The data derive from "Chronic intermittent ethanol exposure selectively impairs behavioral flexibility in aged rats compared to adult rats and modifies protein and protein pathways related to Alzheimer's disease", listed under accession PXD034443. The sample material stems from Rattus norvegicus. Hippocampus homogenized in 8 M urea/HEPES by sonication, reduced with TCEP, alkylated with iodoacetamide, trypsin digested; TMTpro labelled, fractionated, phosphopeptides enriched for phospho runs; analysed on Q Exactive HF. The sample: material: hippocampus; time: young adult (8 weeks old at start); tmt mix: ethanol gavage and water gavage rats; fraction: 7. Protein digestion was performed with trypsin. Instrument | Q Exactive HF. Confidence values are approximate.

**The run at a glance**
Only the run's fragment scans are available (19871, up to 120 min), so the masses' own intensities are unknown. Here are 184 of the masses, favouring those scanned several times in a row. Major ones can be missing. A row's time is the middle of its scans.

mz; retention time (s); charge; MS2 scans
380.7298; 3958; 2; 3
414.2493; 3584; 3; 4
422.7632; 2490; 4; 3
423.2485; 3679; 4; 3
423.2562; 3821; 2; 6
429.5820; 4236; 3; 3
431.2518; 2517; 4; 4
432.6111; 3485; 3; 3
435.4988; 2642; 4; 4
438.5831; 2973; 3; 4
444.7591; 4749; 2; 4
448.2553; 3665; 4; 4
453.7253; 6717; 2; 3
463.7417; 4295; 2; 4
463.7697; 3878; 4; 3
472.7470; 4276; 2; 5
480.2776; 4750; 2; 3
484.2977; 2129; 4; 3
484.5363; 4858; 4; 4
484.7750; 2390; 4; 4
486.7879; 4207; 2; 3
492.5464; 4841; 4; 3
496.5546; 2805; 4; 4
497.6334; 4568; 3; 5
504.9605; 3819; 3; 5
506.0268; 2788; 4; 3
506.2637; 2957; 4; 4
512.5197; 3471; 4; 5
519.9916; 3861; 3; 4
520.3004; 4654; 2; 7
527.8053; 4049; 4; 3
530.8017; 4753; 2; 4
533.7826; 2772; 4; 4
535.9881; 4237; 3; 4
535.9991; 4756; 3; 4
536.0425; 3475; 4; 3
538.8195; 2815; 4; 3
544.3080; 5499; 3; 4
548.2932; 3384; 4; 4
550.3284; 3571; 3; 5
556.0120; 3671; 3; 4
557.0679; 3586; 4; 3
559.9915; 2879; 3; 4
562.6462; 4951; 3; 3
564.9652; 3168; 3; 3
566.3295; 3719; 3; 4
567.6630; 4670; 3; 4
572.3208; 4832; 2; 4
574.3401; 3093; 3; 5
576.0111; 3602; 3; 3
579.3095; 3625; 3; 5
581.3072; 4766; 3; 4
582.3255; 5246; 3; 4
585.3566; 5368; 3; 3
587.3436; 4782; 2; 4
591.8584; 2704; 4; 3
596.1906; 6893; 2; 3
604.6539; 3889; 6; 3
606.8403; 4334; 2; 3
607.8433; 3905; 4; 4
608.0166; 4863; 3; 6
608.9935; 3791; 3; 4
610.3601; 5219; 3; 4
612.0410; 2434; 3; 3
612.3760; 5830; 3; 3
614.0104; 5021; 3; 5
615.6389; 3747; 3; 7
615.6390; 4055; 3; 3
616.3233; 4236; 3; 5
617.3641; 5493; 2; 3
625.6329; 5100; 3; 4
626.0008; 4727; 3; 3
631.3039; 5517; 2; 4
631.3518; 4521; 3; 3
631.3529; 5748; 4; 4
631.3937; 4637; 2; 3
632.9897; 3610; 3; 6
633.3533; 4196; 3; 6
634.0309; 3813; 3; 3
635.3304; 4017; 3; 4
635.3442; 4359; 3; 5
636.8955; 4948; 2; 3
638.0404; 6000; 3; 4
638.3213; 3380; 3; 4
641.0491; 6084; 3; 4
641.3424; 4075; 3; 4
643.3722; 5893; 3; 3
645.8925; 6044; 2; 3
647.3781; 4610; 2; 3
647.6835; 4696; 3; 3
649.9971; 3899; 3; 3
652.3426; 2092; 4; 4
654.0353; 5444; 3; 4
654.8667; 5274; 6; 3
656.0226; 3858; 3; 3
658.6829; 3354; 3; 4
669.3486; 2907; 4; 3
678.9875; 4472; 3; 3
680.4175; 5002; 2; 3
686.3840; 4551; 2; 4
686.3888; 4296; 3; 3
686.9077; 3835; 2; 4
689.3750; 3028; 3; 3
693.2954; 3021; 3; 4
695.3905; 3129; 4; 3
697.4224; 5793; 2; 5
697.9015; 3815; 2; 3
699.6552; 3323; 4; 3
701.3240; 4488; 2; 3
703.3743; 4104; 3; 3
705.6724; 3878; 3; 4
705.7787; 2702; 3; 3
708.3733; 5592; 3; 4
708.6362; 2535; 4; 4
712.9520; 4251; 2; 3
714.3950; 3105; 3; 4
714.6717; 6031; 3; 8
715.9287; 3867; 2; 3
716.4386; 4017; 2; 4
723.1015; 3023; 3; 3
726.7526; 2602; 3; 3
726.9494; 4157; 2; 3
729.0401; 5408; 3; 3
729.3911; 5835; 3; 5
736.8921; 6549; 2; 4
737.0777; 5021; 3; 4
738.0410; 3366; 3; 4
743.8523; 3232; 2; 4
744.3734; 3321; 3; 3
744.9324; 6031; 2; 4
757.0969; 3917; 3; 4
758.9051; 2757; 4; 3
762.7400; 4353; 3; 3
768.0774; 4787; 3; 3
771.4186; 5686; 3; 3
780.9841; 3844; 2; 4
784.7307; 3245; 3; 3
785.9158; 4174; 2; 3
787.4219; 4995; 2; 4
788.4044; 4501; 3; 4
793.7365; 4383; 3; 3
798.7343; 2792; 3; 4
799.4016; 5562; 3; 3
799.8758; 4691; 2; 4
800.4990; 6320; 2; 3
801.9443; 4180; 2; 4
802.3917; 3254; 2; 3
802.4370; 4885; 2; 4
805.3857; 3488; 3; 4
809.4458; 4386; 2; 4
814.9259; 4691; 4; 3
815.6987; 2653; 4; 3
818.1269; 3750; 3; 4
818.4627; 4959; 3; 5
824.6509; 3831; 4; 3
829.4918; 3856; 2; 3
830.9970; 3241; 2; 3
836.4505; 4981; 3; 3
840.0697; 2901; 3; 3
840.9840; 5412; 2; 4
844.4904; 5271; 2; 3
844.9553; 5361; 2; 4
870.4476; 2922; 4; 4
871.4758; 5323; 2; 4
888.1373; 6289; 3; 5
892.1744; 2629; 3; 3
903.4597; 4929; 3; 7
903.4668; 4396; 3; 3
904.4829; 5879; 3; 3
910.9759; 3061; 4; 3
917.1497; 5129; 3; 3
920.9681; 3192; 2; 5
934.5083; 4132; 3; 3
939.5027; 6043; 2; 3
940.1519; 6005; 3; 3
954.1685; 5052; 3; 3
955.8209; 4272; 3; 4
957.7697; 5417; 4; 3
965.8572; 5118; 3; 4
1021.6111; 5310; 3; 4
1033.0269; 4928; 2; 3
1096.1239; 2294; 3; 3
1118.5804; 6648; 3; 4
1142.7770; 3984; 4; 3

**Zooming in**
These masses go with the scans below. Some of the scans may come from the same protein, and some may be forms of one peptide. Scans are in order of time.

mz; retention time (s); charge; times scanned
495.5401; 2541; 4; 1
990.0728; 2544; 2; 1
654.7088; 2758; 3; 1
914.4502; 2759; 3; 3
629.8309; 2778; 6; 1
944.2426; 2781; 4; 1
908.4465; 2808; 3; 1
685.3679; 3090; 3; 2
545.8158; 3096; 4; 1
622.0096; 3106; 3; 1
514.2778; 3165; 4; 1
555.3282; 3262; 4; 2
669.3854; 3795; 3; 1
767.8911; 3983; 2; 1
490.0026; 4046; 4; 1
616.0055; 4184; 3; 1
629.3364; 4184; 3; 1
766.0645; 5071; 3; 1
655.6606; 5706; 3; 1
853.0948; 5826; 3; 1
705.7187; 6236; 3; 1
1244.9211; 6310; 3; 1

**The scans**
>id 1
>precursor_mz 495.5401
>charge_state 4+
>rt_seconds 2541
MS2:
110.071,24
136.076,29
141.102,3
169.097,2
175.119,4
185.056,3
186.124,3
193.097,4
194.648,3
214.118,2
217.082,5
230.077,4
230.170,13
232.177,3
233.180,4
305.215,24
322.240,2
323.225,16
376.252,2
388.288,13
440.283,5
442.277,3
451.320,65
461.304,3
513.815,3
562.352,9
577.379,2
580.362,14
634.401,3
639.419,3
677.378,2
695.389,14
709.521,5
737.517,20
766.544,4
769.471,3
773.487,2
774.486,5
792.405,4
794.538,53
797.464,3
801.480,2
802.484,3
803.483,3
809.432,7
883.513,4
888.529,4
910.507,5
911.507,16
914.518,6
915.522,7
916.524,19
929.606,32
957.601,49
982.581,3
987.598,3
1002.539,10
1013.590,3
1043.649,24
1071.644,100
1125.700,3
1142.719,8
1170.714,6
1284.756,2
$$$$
Possible peptides:
1. (+304.21)-K(+304.21)GYNVNDEK(+304.21) (confidence 0.99)
Source protein: Brain acid soluble protein 1 (Basp1, Q05175)
Fragment ions:
1071.64 b4
451.32 y1
794.54 b2
957.60 b3
929.61 a3
136.08 imm. Y
1043.65 a4
305.22 tag ion
737.52 b1
695.39 y3
580.36 y2
562.35 y2-H2O
1142.72 a5
809.43 y4
1170.71 b5
709.52 a1
230.08 int ND
766.54 a2
792.41 y4-NH3
186.12 int NV-CO
214.12 int NV
1284.76 b6
677.38 y3-H2O

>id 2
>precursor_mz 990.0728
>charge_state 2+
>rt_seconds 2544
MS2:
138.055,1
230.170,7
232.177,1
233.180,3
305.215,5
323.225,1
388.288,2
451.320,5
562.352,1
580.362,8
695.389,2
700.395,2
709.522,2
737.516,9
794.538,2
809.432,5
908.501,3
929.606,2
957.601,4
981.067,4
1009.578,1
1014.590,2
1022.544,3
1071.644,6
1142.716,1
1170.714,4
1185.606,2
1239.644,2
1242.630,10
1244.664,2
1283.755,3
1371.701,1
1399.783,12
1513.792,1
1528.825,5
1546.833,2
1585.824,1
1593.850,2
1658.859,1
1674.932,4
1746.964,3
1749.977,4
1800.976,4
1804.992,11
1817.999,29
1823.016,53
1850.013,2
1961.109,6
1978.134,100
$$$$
Same neutral mass as scan 1, at another charge and at about the same time. Recurring here: scan 1's b2, b3, b4, b5, y1, y2, y3 and y4.
Possible peptides:
1. (+304.21)-K(+304.21)GYNVNDEK(+304.21) (confidence 0.99)
Source protein: Brain acid soluble protein 1 (Basp1, Q05175)
Fragment ions:
1399.78 b7
1242.63 y8
737.52 b1
580.36 y2
1071.64 b4
451.32 y1
1528.83 b8
305.22 tag ion
809.43 y4
1170.71 b5
981.07 precursor-H2O++
957.60 b3
1022.54 y6
908.50 y5
695.39 y3
794.54 b2
700.40 b7++
929.61 a3
1185.61 y7
709.52 a1
1142.72 a5
562.35 y2-H2O

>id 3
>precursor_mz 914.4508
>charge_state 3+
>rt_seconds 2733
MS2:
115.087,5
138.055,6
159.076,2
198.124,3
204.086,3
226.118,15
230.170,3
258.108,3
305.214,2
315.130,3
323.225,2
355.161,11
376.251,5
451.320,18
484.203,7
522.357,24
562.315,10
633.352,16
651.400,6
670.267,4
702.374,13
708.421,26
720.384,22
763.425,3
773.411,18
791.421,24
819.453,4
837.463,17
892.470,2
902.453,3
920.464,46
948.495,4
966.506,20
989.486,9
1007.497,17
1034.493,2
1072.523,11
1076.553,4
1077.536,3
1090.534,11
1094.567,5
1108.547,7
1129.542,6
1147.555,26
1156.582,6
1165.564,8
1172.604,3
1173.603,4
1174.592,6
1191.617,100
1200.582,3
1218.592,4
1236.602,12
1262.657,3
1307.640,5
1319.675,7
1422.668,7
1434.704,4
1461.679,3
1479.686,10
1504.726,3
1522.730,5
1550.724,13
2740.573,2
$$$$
Possible peptides:
1. (+304.21)-AGEASAESTGAADGAPQEEGEAK(+304.21) (confidence 0.99)
Source protein: Brain acid soluble protein 1 (Basp1, Q05175)
Fragment ions:
1191.62 y8
920.46 b7
1147.56 b10-H2O
708.42 y4
791.42 b6
522.36 y2
720.38 b5
966.51 y6
451.32 y1
773.41 b6-H2O
837.46 y5
1007.50 b8
633.35 b4
226.12 int PQ
1550.72 b15
702.37 b5-H2O
1236.60 b11
355.16 int PQE
562.32 b3
1479.69 b14
989.49 b8-H2O
1165.56 b10
1422.67 b13
1319.68 y10
484.20 int PQEE
1108.55 b9
651.40 y3
1174.59 y8-NH3
1307.64 b12
1522.73 a15
376.25 b1
1094.57 y7
819.45 y5-H2O
948.50 y6-H2O
1434.70 y11
1173.60 y8-H2O
1076.55 y7-H2O
1218.59 b11-H2O
670.27 int PQEEGE
198.12 int PQ-CO
1077.54 y7-NH3
1262.66 y9
902.45 b7-H2O
315.13 int GAAD
258.11 int QE
763.43 a6
1461.68 b14-H2O
892.47 a7
305.21 tag ion
159.08 int AS

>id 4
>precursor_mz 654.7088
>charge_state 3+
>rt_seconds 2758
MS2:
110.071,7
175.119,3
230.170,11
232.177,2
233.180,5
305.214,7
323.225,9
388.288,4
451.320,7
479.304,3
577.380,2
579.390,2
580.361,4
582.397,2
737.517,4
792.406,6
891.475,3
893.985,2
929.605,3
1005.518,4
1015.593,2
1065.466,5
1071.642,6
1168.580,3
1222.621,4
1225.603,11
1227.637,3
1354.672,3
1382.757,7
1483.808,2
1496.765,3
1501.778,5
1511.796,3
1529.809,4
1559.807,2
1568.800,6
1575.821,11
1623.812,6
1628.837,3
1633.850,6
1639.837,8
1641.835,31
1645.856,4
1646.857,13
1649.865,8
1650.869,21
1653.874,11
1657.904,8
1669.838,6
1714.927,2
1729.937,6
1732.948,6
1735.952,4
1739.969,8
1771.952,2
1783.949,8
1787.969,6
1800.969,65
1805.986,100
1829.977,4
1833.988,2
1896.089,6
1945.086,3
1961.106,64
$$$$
Possible peptides:
1. (+304.21)-K(+304.21)GYNVN(-17.03)DEK(+304.21) (confidence 0.40)
Source protein: Brain acid soluble protein 1 (Basp1, Q05175), if the peptide is right
Fragment ions:
1225.60 y8
451.32 y1
305.21 tag ion
1382.76 b7
1071.64 b4
792.41 y4
737.52 b1
1005.52 y6
580.36 y2
1511.80 b8
929.61 a3
891.48 y5
1168.58 y7
479.30 b3++
1483.81 a8

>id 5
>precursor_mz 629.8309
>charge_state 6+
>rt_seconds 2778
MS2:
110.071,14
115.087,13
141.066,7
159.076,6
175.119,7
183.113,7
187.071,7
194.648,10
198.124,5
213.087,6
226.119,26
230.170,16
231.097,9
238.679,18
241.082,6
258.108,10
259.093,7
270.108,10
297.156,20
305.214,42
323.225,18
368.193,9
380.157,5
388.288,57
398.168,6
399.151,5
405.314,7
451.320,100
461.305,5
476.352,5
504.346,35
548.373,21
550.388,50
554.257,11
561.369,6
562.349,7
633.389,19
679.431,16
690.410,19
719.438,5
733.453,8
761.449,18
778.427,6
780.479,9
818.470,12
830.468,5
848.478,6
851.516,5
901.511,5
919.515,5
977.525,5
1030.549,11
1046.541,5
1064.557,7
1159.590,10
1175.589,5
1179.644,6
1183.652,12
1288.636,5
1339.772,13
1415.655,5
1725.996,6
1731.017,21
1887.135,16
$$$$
Possible peptides:
1. K(+304.21)AEGAGTEEEGTQK(+304.21)ESEPQAAADATEVK(+304.21) (confidence 0.60)
2. (+304.21)-KAEGAGTEEEGTQK(+304.21)ESEPQAAADATEVK(+304.21) (confidence 0.25)
Source protein: Brain acid soluble protein 1 (Basp1, Q05175)
Fragment ions (top candidate):
451.32 y1
550.39 y2
305.21 tag ion
504.35 b2
297.16 int PQA
633.39 b3
690.41 b4
761.45 b5
679.43 y3
818.47 b6
554.26 int PQAAAD
1030.55 b8-H2O
258.11 int AEG
1159.59 b9-H2O
368.19 int PQAA
780.48 y4
733.45 a5
405.31 a1
778.43 int K(+304.21)ESE
1179.64 y9
901.51 b7-H2O
476.35 a2
719.44 int GTQK(+304.21)
1288.64 b10-H2O
919.52 b7
851.52 y5

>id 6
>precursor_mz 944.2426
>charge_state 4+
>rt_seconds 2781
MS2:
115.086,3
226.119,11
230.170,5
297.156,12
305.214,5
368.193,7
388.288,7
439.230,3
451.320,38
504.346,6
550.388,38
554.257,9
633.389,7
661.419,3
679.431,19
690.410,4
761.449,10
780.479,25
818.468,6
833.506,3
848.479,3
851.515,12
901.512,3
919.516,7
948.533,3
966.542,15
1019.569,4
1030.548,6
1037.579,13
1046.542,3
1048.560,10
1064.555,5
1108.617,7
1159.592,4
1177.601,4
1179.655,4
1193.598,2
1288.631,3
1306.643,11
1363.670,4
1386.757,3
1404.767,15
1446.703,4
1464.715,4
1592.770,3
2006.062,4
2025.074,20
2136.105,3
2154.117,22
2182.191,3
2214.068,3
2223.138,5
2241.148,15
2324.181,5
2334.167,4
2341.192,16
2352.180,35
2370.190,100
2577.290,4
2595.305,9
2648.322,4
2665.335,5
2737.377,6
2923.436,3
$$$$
Possible peptides:
1. K(+304.21)AEGAGTEEEGTQK(+304.21)ESEPQAAADATEVK(+304.21) (confidence 0.99)
Source protein: Brain acid soluble protein 1 (Basp1, Q05175)
Fragment ions:
2370.19 b17
550.39 y2
451.32 y1
2352.18 b17-H2O
780.48 y4
2154.12 b15
2025.07 b14
679.43 y3
1404.77 y11
966.54 y6
2241.15 b16
1037.58 y7
851.52 y5
297.16 int PQA
226.12 int PQ
1306.64 b10
761.45 b5
1048.56 b8
2595.31 b19
554.26 int PQAAAD
633.39 b3
919.52 b7
368.19 int PQAA
1108.62 y8
1030.55 b8-H2O
818.47 b6
2737.38 b21
504.35 b2
2223.14 b16-H2O
305.21 tag ion
690.41 b4
1464.72 b12
1363.67 b11
1446.70 b12-H2O
1159.59 b9-H2O
1019.57 y7-H2O
1179.66 y9
2648.32 b20-H2O
1177.60 b9
2577.29 b19-H2O
1288.63 b10-H2O
901.51 b7-H2O
1592.77 b13
661.42 y3-H2O
2136.11 b15-H2O
2182.19 y15
833.51 y5-H2O
1386.76 y11-H2O
2923.44 b23
439.23 int PQAAA
948.53 y6-H2O

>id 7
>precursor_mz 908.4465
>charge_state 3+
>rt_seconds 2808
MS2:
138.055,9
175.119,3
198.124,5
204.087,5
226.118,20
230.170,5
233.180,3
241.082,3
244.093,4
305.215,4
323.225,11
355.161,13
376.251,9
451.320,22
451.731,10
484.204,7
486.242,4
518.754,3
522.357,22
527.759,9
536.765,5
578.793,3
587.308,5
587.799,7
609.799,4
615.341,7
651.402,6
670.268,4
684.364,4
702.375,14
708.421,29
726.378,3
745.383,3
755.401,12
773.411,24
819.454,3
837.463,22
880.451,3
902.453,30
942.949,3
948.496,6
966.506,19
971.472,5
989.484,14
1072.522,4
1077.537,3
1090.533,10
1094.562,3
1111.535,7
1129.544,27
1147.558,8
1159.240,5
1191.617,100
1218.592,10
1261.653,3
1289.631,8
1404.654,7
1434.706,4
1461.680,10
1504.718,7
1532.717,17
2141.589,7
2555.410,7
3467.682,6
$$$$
Compared with scan 3, the neutral mass is about 18.01 Da lighter. The peaks in common include that scan's y2, y3, y4, y5, y6, y7, y8 and y11. Shifted by that mass: that scan's b4 to 615.34, b5 to 702.38, b6 to 773.41, b7 to 902.45, b8 to 989.48.
Possible peptides:
1. (+304.21)-AGE(-18.01)ASAESTGAADGAPQEEGEAK(+304.21) (confidence 0.80)
Source protein: Brain acid soluble protein 1 (Basp1, Q05175), if the peptide is right
Fragment ions:
1191.62 y8
902.45 b7
708.42 y4
1129.54 b10-H2O
773.41 b6
837.46 y5
522.36 y2
451.32 y1
226.12 int PQ
966.51 y6
1532.72 b15
702.38 b5
989.48 b8
355.16 int PQE
755.40 b6-H2O
1218.59 b11
1461.68 b14
1090.53 b9
376.25 b1
1289.63 b12
1147.56 b10
484.20 int PQEE
1404.65 b13
587.80 y8-NH3++
1504.72 a15
615.34 b4
651.40 y3
948.50 y6-H2O
971.47 b8-H2O
198.12 int PQ-CO
587.31 y8-H2O++
305.22 tag ion
1072.52 b9-H2O
670.27 int PQEEGE
684.36 b5-H2O
244.09 int ADG
1434.71 y11
819.45 y5-H2O
1094.56 y7
1077.54 y7-NH3

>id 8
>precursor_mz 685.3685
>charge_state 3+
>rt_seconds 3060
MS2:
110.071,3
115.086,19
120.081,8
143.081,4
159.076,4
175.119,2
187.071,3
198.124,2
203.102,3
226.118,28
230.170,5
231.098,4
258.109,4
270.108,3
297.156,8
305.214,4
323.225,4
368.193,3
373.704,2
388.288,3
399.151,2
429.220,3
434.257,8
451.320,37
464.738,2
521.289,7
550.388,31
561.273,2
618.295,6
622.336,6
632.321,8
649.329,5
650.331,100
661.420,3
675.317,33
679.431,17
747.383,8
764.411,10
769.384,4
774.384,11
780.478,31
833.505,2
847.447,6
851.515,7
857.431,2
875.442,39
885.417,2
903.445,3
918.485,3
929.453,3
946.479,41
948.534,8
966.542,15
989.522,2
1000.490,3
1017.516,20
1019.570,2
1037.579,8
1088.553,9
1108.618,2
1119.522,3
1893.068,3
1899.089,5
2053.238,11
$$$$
Against scan 6, the neutral mass is about 1719.86 Da lighter. The peaks in common include that scan's y1, y2, y3, y4, y5, y6, y7 and y8. Moved by the same mass: scan 6's b15 to 434.26 (b1 here), b16 to 521.29 (b2 here), b17 to 650.33 (b3 here), b19 to 875.44 (b5 here), b21 to 1017.52 (b7 here).
Possible peptides:
1. (+304.21)-ESEPQAAADATEVK(+304.21) (confidence 0.99)
Source protein: Brain acid soluble protein 1 (Basp1, Q05175)
Fragment ions:
650.33 b3
946.48 b6
875.44 b5
451.32 y1
780.48 y4
550.39 y2
226.12 int PQ
1017.52 b7
115.09 int AA-CO
679.43 y3
966.54 y6
1088.55 b8
747.38 b4
1037.58 y7
297.16 int PQA
948.53 y6-H2O
632.32 b3-H2O
434.26 b1
521.29 b2
851.52 y5
847.45 a5
622.34 a3
143.08 int AA
231.10 int TE
305.21 tag ion
159.08 int AD-CO
258.11 int AAD
929.45 b6-NH3
1000.49 b7-NH3
368.19 int PQAA
918.49 a6
661.42 y3-H2O
187.07 int AD
203.10 int TE-CO
857.43 b5-H2O
1019.57 y7-H2O
1108.62 y8
833.51 y5-H2O
198.12 int PQ-CO
989.52 a7

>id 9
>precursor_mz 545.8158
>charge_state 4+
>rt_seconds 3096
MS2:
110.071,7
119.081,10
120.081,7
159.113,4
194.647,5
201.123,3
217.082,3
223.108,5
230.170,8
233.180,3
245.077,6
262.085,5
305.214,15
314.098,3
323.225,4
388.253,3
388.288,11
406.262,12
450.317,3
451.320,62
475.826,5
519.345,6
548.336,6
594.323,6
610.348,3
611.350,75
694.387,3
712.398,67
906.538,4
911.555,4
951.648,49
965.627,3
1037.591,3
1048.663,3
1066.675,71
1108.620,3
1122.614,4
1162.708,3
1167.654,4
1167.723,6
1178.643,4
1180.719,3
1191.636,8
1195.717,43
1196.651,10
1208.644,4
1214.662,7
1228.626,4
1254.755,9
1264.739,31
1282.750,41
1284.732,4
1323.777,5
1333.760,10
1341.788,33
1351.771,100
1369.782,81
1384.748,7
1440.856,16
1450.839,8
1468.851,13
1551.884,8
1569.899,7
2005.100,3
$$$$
Possible peptides:
1. (+304.21)-TLK(+304.21)DESSVTC(+57.02)K(+304.21) (confidence 0.99)
Source protein: Huntingtin (Htt, P51111)
Fragment ions:
1351.77 b7-H2O
1369.78 b7
611.35 y2
1066.68 b4
712.40 y3
451.32 y1
951.65 b3
1195.72 b5
1282.75 b6
1341.79 a7
1264.74 b6-H2O
1440.86 a8
305.21 tag ion
1468.85 b8
406.26 b1
1254.76 a6
1450.84 b8-H2O
1551.88 b9-H2O
1569.90 b9
245.08 int DE
548.34 int K(+304.21)D
519.35 b2
1167.72 a5
594.32 y2-NH3
262.09 int TC(+57.02)
201.12 int VT
217.08 int ES
694.39 y3-H2O
1048.66 b4-H2O

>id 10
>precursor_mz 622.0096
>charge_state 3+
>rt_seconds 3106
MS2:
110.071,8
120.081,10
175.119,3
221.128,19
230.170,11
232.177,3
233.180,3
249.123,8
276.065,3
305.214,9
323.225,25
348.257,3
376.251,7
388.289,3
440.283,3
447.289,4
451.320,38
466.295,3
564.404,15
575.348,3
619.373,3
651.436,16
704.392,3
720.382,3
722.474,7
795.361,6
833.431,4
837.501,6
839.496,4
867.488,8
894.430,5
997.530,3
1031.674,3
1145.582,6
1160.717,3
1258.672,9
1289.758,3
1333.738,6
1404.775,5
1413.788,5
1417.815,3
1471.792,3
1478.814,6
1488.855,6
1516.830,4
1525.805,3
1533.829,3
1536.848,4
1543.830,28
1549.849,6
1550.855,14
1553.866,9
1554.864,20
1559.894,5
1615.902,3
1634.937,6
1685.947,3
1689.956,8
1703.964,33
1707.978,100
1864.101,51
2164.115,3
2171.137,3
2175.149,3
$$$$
Possible peptides:
1. (+304.21)-TFVSGAC(+57.02)DASIK(+304.21) (confidence 0.99)
Source protein: Guanine nucleotide-binding protein G(I)/G(S)/G(T) subunit beta-2 (Gnb2, P54313)
Fragment ions:
451.32 y1
651.44 y3
564.40 y2
120.08 imm. F
305.21 tag ion
867.49 b6
722.47 y4
837.50 y5
839.50 a6
997.53 y6

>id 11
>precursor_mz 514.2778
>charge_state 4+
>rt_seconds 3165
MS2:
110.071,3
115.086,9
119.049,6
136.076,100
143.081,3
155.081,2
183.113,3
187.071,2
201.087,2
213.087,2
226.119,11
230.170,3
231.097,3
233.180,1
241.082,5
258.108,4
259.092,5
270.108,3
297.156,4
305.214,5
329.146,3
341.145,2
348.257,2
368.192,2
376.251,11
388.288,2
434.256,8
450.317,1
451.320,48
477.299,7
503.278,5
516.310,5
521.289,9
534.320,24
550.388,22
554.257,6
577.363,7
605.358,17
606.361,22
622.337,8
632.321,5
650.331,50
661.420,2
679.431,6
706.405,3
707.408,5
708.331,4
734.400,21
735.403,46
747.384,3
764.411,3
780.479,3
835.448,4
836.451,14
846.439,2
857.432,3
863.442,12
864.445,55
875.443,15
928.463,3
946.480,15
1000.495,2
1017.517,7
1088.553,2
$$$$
Same neutral mass as scan 8, at another charge, but 2 min later. Shared peaks include that scan's b5, b6, b7, b8, y1, y2, y3 and y4.
Possible peptides:
1. (+304.21)-ESEPQAAADATEVK(+304.21) (confidence 0.99)
Source protein: Brain acid soluble protein 1 (Basp1, Q05175)
Fragment ions:
650.33 b3
451.32 y1
550.39 y2
875.44 b5
946.48 b6
521.29 b2
622.34 a3
434.26 b1
1017.52 b7
554.26 int PQAAAD
679.43 y3
632.32 b3-H2O
503.28 b2-H2O
305.21 tag ion
258.11 int AAD
297.16 int PQA
857.43 b5-H2O
928.46 b6-H2O
747.38 b4
329.15 int AAAD
780.48 y4
661.42 y3-H2O
368.19 int PQAA
1000.50 b7-NH3
1088.55 b8

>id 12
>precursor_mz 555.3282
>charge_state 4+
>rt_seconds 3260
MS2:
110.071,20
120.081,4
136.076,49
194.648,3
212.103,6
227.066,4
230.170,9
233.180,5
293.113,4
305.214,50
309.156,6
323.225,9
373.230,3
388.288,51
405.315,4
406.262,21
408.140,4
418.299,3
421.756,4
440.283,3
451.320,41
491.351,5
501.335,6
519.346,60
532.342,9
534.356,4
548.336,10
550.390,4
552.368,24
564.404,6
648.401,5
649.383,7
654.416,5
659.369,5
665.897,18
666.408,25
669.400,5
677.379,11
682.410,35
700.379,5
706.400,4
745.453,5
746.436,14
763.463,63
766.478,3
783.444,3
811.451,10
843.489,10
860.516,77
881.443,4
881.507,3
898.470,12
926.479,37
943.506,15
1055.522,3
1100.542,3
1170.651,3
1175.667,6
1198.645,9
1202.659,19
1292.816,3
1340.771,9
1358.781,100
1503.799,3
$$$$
Possible peptides:
1. (+304.21)-TLYEDK(+304.21)PPNTK(+304.21) (confidence 0.99)
Source protein: Membrane-associated guanylate kinase, WW and PDZ domain-containing protein 3 (Magi3, Q9JK71)
Fragment ions:
1358.78 b6
860.52 y5
763.46 y4
519.35 b2
305.21 tag ion
136.08 imm. Y
451.32 y1
926.48 b5
682.41 b3
666.41 y3
552.37 y2
406.26 b1
746.44 y4-NH3
677.38 int EDK(+304.21)
548.34 int DK(+304.21)
843.49 y5-NH3
811.45 b4
1340.77 b6-H2O
649.38 y3-NH3
501.34 b2-H2O
212.10 int PN
309.16 int PPN
648.40 y3-H2O
491.35 a2
745.45 y4-H2O
654.42 a3
659.37 int EDK(+304.21)-H2O
408.14 int YED
293.11 int YE
534.36 y2-H2O
421.76 y5-H2O++
373.23 y4-H2O++
1292.82 y6

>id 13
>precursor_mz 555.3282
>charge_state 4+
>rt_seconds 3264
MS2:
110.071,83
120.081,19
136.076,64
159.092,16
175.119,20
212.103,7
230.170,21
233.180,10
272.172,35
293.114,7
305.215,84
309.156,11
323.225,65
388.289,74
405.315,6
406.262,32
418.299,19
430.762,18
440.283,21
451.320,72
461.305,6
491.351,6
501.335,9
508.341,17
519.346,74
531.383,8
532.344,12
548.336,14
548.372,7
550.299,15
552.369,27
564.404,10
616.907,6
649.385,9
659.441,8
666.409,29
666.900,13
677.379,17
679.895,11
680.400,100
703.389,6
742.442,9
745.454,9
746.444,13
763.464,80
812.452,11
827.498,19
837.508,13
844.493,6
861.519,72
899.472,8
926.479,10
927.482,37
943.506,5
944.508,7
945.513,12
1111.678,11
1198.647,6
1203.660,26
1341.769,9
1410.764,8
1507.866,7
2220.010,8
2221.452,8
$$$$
The same precursor as scan 12 and at about the same time. Recurring here: scan 12's b1, b2, b5, y1, y2, y3 and y4.
Possible peptides:
1. (+304.21)-TLYEDK(+304.21)PPNTK(+304.21) (confidence 0.99)
Source protein: Membrane-associated guanylate kinase, WW and PDZ domain-containing protein 3 (Magi3, Q9JK71)
Fragment ions:
305.22 tag ion
763.46 y4
519.35 b2
451.32 y1
136.08 imm. Y
406.26 b1
666.41 y3
552.37 y2
430.76 y5++
677.38 int EDK(+304.21)
746.44 y4-NH3
679.90 b6++
309.16 int PPN
926.48 b5
501.34 b2-H2O
742.44 int DK(+304.21)PP
745.45 y4-H2O
649.39 y3-NH3
491.35 a2

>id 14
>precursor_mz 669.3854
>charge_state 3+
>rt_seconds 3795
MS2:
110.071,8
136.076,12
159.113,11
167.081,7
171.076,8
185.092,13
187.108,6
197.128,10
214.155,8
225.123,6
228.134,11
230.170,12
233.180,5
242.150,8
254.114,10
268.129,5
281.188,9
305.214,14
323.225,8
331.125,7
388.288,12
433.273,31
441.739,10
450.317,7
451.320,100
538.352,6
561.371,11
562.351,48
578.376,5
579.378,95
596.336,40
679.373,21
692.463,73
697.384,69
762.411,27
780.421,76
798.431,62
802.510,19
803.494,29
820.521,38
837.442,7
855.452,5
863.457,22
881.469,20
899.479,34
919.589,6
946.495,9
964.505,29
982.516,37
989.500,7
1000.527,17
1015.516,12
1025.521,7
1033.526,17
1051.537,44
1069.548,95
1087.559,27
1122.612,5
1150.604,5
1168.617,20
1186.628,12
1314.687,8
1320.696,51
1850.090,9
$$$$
Possible peptides:
1. (+304.21)-QYTTTTSVQLQK(+304.21) (confidence 0.99)
Source protein: Huntingtin (Htt, P51111)
Fragment ions:
451.32 y1
579.38 y2
1069.55 b7-H2O
780.42 b4-H2O
692.46 y3
697.38 b3
798.43 b4
562.35 y2-NH3
596.34 b2
820.52 y4
982.52 b6-H2O
899.48 b5
433.27 b1
803.49 y4-NH3
1087.56 b7
679.37 b3-H2O
881.47 b5-H2O
1168.62 b8-H2O
802.51 y4-H2O
1000.53 b6
305.21 tag ion
136.08 imm. Y
1186.63 b8
228.13 int VQ
561.37 y2-H2O
159.11 int SV-CO
214.16 int QL-CO
1314.69 b9
242.15 int QL
187.11 int SV
919.59 y5

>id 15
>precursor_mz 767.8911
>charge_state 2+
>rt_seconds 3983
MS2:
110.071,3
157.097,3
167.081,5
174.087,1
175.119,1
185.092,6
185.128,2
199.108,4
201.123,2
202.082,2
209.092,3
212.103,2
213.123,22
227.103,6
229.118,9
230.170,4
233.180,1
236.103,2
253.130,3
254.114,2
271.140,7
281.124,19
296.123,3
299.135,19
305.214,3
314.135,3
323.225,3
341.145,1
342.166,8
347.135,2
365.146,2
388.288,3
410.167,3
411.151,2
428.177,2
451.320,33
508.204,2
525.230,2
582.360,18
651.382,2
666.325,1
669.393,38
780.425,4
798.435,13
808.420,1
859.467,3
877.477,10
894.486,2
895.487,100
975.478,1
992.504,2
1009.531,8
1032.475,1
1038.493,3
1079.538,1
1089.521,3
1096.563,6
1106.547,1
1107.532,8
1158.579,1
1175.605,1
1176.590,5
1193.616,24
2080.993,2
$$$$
Possible peptides:
1. (+42.01)-AVEPSNPESMK(+304.21) (confidence 0.99)
Source protein: Copine 4 (Cpne4, A0ABK0LVU1)
Fragment ions:
895.49 y5
669.39 y3
451.32 y1
1193.62 y8
213.12 b2
281.12 int PSN-H2O
299.14 int PSN
582.36 y2
798.44 y4
877.48 y5-H2O
229.12 int VE
342.17 b3
1009.53 y6
227.10 int EP
185.09 int PS
1096.56 y7
1176.59 y8-NH3
167.08 int PS-H2O
780.43 y4-H2O
199.11 int EP-CO
305.21 tag ion
314.14 int EPS
157.10 int PS-CO
209.09 int EP-H2O
296.12 int EPS-H2O
202.08 int SN
185.13 a2
525.23 int PSNPE
651.38 y3-H2O
212.10 int NP
201.12 int VE-CO
428.18 int EPSN
992.50 y6-NH3
1079.54 y7-NH3
341.15 int NPE
1175.61 y8-H2O
174.09 int SN-CO

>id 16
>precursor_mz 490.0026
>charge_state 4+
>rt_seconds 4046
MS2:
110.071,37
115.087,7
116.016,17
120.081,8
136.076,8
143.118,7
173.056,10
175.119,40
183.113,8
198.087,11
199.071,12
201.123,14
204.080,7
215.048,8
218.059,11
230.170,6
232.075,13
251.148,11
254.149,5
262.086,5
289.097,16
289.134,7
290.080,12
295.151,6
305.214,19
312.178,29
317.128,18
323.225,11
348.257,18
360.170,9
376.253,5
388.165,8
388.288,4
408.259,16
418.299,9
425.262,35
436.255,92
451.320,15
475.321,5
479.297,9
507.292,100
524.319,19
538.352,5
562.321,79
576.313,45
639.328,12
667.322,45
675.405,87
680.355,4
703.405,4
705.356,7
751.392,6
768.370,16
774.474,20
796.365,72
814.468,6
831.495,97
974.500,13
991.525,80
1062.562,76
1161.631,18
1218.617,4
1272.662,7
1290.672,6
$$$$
Possible peptides:
1. (+304.21)-MAC(+57.02)EVAC(+57.02)GVLHLHR (confidence 0.99)
Source protein: Apoptosis-associated tyrosine kinase (Aatk, A0ABK0M0C0)
Fragment ions:
507.29 b2
831.50 y7
436.26 b1
675.41 y5
991.53 y8
562.32 y4
1062.56 y9
796.37 b4
667.32 b3
175.12 y1
110.07 imm. H
425.26 y3
312.18 y2
774.47 y6
305.21 tag ion
317.13 int C(+57.02)GV
1161.63 y10
408.26 a1
289.10 int AC(+57.02)G
768.37 a4
232.08 int AC(+57.02)
974.50 y8-NH3
290.08 int C(+57.02)E
639.33 a3
251.15 int LH
218.06 int C(+57.02)G
479.30 a2
388.17 int VAC(+57.02)G
204.08 int AC(+57.02)-CO
1272.66 y11-H2O
1290.67 y11
814.47 y7-NH3
295.15 y2-NH3
262.09 int C(+57.02)E-CO

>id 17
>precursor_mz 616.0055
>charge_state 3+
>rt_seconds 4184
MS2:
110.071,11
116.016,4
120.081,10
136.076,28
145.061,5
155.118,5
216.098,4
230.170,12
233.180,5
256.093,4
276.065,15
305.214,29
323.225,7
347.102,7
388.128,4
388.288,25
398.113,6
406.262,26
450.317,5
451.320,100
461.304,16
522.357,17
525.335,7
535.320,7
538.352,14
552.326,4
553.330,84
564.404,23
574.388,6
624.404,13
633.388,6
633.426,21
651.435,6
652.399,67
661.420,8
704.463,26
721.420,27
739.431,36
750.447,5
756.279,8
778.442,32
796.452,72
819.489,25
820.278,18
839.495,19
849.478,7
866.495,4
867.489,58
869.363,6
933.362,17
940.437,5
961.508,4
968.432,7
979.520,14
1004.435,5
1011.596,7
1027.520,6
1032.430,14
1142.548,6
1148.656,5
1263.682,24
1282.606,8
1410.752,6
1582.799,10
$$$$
Relative to scan 10, this peptide measures about 18.01 Da lighter. Shared peaks include that scan's b6, y1 and y2. Moved by the same mass: scan 10's y3 to 633.43, y4 to 704.46, y5 to 819.49, y6 to 979.52.
Possible peptides:
1. (+304.21)-TFVSGAC(+57.02)DAS(-18.01)IK(+304.21) (confidence 0.85)
Source protein: Guanine nucleotide-binding protein G(I)/G(S)/G(T) subunit beta-2 (Gnb2, P54313)
Fragment ions:
451.32 y1
553.33 b2
796.45 b5
652.40 b3
867.49 b6
739.43 b4
778.44 b5-H2O
305.21 tag ion
721.42 b4-H2O
704.46 y4
406.26 b1
819.49 y5
564.40 y2
633.43 y3
839.50 a6
276.07 int C(+57.02)D
979.52 y6
624.40 a3
120.08 imm. F
1282.61 b10
525.34 a2
347.10 int AC(+57.02)D
849.48 b6-H2O
535.32 b2-H2O
1142.55 b8
1027.52 b7
145.06 int SG
961.51 y6-H2O
256.09 int DAS(-18.01)
216.10 int SGA

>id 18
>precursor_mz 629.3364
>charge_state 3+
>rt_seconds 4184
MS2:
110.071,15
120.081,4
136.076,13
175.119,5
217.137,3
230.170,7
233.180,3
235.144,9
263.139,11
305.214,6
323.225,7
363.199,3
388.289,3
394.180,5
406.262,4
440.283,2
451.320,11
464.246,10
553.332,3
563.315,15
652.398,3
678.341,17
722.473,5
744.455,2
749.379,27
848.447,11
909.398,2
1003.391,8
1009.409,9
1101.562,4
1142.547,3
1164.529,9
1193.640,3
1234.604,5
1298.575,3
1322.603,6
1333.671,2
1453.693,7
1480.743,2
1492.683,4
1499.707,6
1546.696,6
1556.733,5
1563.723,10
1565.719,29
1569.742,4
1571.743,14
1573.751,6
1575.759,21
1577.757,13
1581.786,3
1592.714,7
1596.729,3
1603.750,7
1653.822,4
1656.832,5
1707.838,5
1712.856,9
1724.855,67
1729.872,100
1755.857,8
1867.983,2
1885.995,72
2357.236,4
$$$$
Possible peptides:
1. (+304.21)-TFVSGAC(+57.02)DASIK(+304.21) plus a sodium ion in place of a proton (+21.982 Da), site not determined (confidence 0.40)
Source protein: Guanine nucleotide-binding protein G(I)/G(S)/G(T) subunit beta-2 (Gnb2, P54313), if the peptide is right
Fragment ions:
1886.00 precursor
451.32 y1
1164.53 b8
1322.60 b10
305.21 tag ion
1234.60 y9
722.47 y4
120.08 imm. F
406.26 b1
652.40 b3
553.33 b2
1480.74 y11
1333.67 y10

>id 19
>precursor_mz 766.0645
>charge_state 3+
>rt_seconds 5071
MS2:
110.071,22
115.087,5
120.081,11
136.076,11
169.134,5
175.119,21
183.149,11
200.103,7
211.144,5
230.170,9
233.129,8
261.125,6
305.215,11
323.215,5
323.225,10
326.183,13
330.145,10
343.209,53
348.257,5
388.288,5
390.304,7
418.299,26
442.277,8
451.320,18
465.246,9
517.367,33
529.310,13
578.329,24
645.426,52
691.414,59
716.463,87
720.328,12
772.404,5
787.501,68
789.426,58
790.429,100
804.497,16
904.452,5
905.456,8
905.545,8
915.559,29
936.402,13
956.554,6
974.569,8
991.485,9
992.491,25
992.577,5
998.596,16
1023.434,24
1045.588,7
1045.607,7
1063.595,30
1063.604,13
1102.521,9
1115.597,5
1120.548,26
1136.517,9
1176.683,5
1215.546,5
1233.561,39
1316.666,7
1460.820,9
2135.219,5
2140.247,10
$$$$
Possible peptides:
1. (+304.21)-C(+57.02)LLLTSAPLSSEGNGTESR (confidence 0.99)
Source protein: Apoptosis-associated tyrosine kinase (Aatk, A0ABK0M0C0)
Fragment ions:
691.41 b3
1233.56 y12
578.33 b2
1023.43 y10
175.12 y1
804.50 b4
936.40 y9
720.33 y7
305.22 tag ion
465.25 b1
1136.52 y11
974.57 b6-H2O
905.55 b5
1045.61 b7-H2O
992.58 b6
Probably co-isolated: (+304.21)-LVQAAQM(+15.99)LQSDPYSVPAR/3 at m/z 765.41, with y3 343.21, y4 442.28, b2 517.37, y5 529.31, b3 645.43, b4 716.46, b5 787.50, y7 789.43, y8 904.45, b6 915.56, y9 991.49

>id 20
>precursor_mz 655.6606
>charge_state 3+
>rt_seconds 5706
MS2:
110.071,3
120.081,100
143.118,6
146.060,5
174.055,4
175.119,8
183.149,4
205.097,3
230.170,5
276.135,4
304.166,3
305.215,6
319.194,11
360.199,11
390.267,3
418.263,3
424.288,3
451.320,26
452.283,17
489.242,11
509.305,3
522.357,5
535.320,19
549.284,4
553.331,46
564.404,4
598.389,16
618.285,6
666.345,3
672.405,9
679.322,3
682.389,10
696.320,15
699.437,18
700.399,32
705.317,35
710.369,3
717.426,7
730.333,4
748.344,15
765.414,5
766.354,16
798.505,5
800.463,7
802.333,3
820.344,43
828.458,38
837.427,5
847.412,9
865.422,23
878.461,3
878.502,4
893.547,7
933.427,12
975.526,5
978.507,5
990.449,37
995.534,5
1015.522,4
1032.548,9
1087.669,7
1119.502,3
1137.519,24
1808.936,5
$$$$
Possible peptides:
1. (+304.21)-FTFQFGLDSEEGQR (confidence 0.99)
Source protein: DCN1-like protein 3 (Dcun1d3, Q4V8B2)
Fragment ions:
120.08 imm. F
553.33 b2
820.34 y7
828.46 b4
990.45 y9
705.32 y6
700.40 b3
1137.52 y10
535.32 b2-H2O
452.28 b1
748.34 y13-H2O++
933.43 y8
360.20 y3
489.24 y4
682.39 b3-H2O
672.41 a3
1032.55 b6
175.12 y1
800.46 a4
618.29 y5
305.22 tag ion
975.53 b5
276.14 int FQ
1015.52 b6-NH3
802.33 y7-H2O
424.29 a1
1119.50 y10-H2O
205.10 int FG

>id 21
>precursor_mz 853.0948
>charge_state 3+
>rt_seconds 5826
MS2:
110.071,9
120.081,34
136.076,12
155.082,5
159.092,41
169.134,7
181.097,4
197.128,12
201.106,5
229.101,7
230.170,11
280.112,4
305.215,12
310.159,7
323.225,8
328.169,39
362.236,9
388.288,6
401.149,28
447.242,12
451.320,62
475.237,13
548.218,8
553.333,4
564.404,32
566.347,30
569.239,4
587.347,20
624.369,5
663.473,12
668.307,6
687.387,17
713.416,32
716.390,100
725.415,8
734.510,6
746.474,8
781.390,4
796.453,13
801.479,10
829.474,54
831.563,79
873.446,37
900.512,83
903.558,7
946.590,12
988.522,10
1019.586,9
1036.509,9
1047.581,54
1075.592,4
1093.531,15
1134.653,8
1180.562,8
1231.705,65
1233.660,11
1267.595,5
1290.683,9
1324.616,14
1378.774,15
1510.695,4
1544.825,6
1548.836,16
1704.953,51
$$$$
Possible peptides:
1. (+304.21)-GPQEIAFWGSSGYC(+57.02)FDK(+304.21) (confidence 0.99)
Source protein: Pleckstrin and Sec7 domain containing 3 (Psd3, A0A8I5Y8H6)
Fragment ions:
716.39 b4
900.51 b6
451.32 y1
1047.58 b7
829.47 b5
159.09 imm. W
873.45 y4
120.08 imm. F
713.42 y3
566.35 y2
587.35 b3
1093.53 y6
1324.62 y9
136.08 imm. Y
305.22 tag ion
1233.66 b8
801.48 a5
1290.68 b9
1019.59 a7
1036.51 y5
362.24 b1
1180.56 y7
1267.60 y8
1510.70 y10

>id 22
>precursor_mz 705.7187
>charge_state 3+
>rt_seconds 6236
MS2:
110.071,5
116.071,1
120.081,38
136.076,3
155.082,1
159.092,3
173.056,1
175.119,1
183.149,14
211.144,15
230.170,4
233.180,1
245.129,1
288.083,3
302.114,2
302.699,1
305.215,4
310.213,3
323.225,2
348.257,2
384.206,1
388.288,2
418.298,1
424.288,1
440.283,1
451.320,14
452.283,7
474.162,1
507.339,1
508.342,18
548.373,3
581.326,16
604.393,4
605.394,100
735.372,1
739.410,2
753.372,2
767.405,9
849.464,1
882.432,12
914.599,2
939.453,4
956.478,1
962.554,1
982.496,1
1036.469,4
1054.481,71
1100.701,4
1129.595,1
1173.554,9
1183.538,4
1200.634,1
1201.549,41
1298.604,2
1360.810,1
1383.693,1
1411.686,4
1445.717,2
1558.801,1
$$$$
Possible peptides:
1. (+304.21)-FEWDGDFPLVPGK(+304.21) (confidence 0.99)
Source protein: Apoptosis-associated tyrosine kinase (Aatk, A0ABK0M0C0)
Fragment ions:
605.39 y3
1054.48 b6
1201.55 b7
120.08 imm. F
508.34 y2
581.33 b2
211.14 int PL
451.32 y1
183.15 int PL-CO
882.43 b4
1173.55 a7
767.41 b3
452.28 b1
305.22 tag ion
1036.47 b6-H2O
939.45 b5
1411.69 b9
1183.54 b7-H2O
159.09 imm. W
288.08 int DGD
310.21 int PLV
302.11 int WD
1298.60 b8
914.60 y6
739.41 a3
474.16 int WDGD
1383.69 a9
245.13 int FP
155.08 int PG
173.06 int DG
424.29 a1

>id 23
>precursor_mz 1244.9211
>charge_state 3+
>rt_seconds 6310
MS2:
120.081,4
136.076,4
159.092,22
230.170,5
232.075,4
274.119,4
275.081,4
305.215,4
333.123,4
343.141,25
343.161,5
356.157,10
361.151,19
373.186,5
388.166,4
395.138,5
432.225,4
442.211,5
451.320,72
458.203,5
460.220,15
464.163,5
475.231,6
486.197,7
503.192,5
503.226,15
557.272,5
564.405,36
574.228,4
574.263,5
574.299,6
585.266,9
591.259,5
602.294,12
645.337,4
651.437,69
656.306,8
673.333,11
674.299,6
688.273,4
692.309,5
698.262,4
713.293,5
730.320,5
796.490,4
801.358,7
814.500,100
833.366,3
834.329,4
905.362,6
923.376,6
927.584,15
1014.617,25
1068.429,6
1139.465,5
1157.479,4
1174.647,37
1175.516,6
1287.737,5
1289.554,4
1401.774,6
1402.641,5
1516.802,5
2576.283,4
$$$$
Possible peptides:
1. SSWVMTC(+57.02)AYAPSGNFVAC(+57.02)GGLDNIC(+57.02)SIYSLK(+304.21) (confidence 0.99)
Source protein: Guanine nucleotide-binding protein G(I)/G(S)/G(T) subunit beta-2 (Gnb2, P54313)
Fragment ions:
814.50 y4
451.32 y1
651.44 y3
1174.65 y7
564.41 y2
343.14 b3-H2O
1014.62 y6
159.09 imm. W
361.15 b3
927.58 y5
460.22 b4
503.23 int PSGNF
602.29 int PSGNFV
356.16 int PSGN
905.36 b8-H2O
674.30 b6-H2O
1068.43 b9-H2O
1401.77 y9
923.38 b8
1287.74 y8
442.21 b4-H2O
395.14 int C(+57.02)AY
503.19 int DNIC(+57.02)
1516.80 y10
692.31 b6
343.16 int LDN
1139.47 b10-H2O
591.26 b5
464.16 int MTC(+57.02)A
373.19 int SWV
1157.48 b10
333.12 int TC(+57.02)A
2576.28 y21
796.49 y4-H2O
432.23 a4
305.22 tag ion
834.33 b7-H2O
275.08 int C(+57.02)GG
120.08 imm. F
232.08 int C(+57.02)A
388.17 int NIC(+57.02)
274.12 int SW
136.08 imm. Y

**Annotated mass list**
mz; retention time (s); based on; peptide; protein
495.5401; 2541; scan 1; (+304.21)-K(+304.21)GYNVNDEK(+304.21); Basp1
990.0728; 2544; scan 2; (+304.21)-K(+304.21)GYNVNDEK(+304.21); Basp1
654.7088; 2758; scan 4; (+304.21)-K(+304.21)GYNVN(-17.03)DEK(+304.21) (only a guess); Basp1, if the peptide is right
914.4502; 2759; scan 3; (+304.21)-AGEASAESTGAADGAPQEEGEAK(+304.21); Basp1
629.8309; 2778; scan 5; K(+304.21)AEGAGTEEEGTQK(+304.21)ESEPQAAADATEVK(+304.21) (site uncertain); Basp1
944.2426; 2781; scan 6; K(+304.21)AEGAGTEEEGTQK(+304.21)ESEPQAAADATEVK(+304.21); Basp1
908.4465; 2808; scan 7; (+304.21)-AGE(-18.01)ASAESTGAADGAPQEEGEAK(+304.21) (uncertain); Basp1, if the peptide is right
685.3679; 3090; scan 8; (+304.21)-ESEPQAAADATEVK(+304.21); Basp1
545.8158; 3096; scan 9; (+304.21)-TLK(+304.21)DESSVTC(+57.02)K(+304.21); Htt
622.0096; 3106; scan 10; (+304.21)-TFVSGAC(+57.02)DASIK(+304.21); Gnb2
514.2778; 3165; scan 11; (+304.21)-ESEPQAAADATEVK(+304.21); Basp1
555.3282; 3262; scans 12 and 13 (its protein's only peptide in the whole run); (+304.21)-TLYEDK(+304.21)PPNTK(+304.21); Magi3 (rests on one peptide)
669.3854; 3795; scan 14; (+304.21)-QYTTTTSVQLQK(+304.21); Htt
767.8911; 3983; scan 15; (+42.01)-AVEPSNPESMK(+304.21); Cpne4
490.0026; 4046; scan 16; (+304.21)-MAC(+57.02)EVAC(+57.02)GVLHLHR; Aatk
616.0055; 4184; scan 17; (+304.21)-TFVSGAC(+57.02)DAS(-18.01)IK(+304.21); Gnb2
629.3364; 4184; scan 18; (+304.21)-TFVSGAC(+57.02)DASIK(+304.21) with a sodium ion in place of a proton (+21.982 Da); the site is not settled (only a guess); Gnb2, if the peptide is right
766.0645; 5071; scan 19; (+304.21)-C(+57.02)LLLTSAPLSSEGNGTESR; Aatk
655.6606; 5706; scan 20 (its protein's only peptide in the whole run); (+304.21)-FTFQFGLDSEEGQR; Dcun1d3 (rests on one peptide)
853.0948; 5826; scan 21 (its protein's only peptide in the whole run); (+304.21)-GPQEIAFWGSSGYC(+57.02)FDK(+304.21); Psd3 (rests on one peptide)
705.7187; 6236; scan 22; (+304.21)-FEWDGDFPLVPGK(+304.21); Aatk
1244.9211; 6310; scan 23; SSWVMTC(+57.02)AYAPSGNFVAC(+57.02)GGLDNIC(+57.02)SIYSLK(+304.21); Gnb2

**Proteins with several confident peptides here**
- Scans 1, 2, 3, 5, 6, 8 and 11: 4 peptides of Brain acid soluble protein 1 (Basp1, Q05175). These scans cover residues 10-18, 25-52 and 123-145 of its 220 residues. Scans 4 and 7 may belong here too.
- Scans 9 and 14: 2 peptides of Huntingtin (Htt, P51111). These scans cover residues 785-795 and 1406-1417 of its 3110 residues.
- Scans 10, 17 and 23: 2 peptides of Guanine nucleotide-binding protein G(I)/G(S)/G(T) subunit beta-2 (Gnb2, P54313). These scans cover residues 97-127 and 198-209 of its 340 residues. Scan 18 may belong here too.
- Scans 16, 19 and 22: 3 peptides of Apoptosis-associated tyrosine kinase (Aatk, A0ABK0M0C0). These scans cover residues 243-256, 1098-1116 and 1294-1306 of its 1400 residues.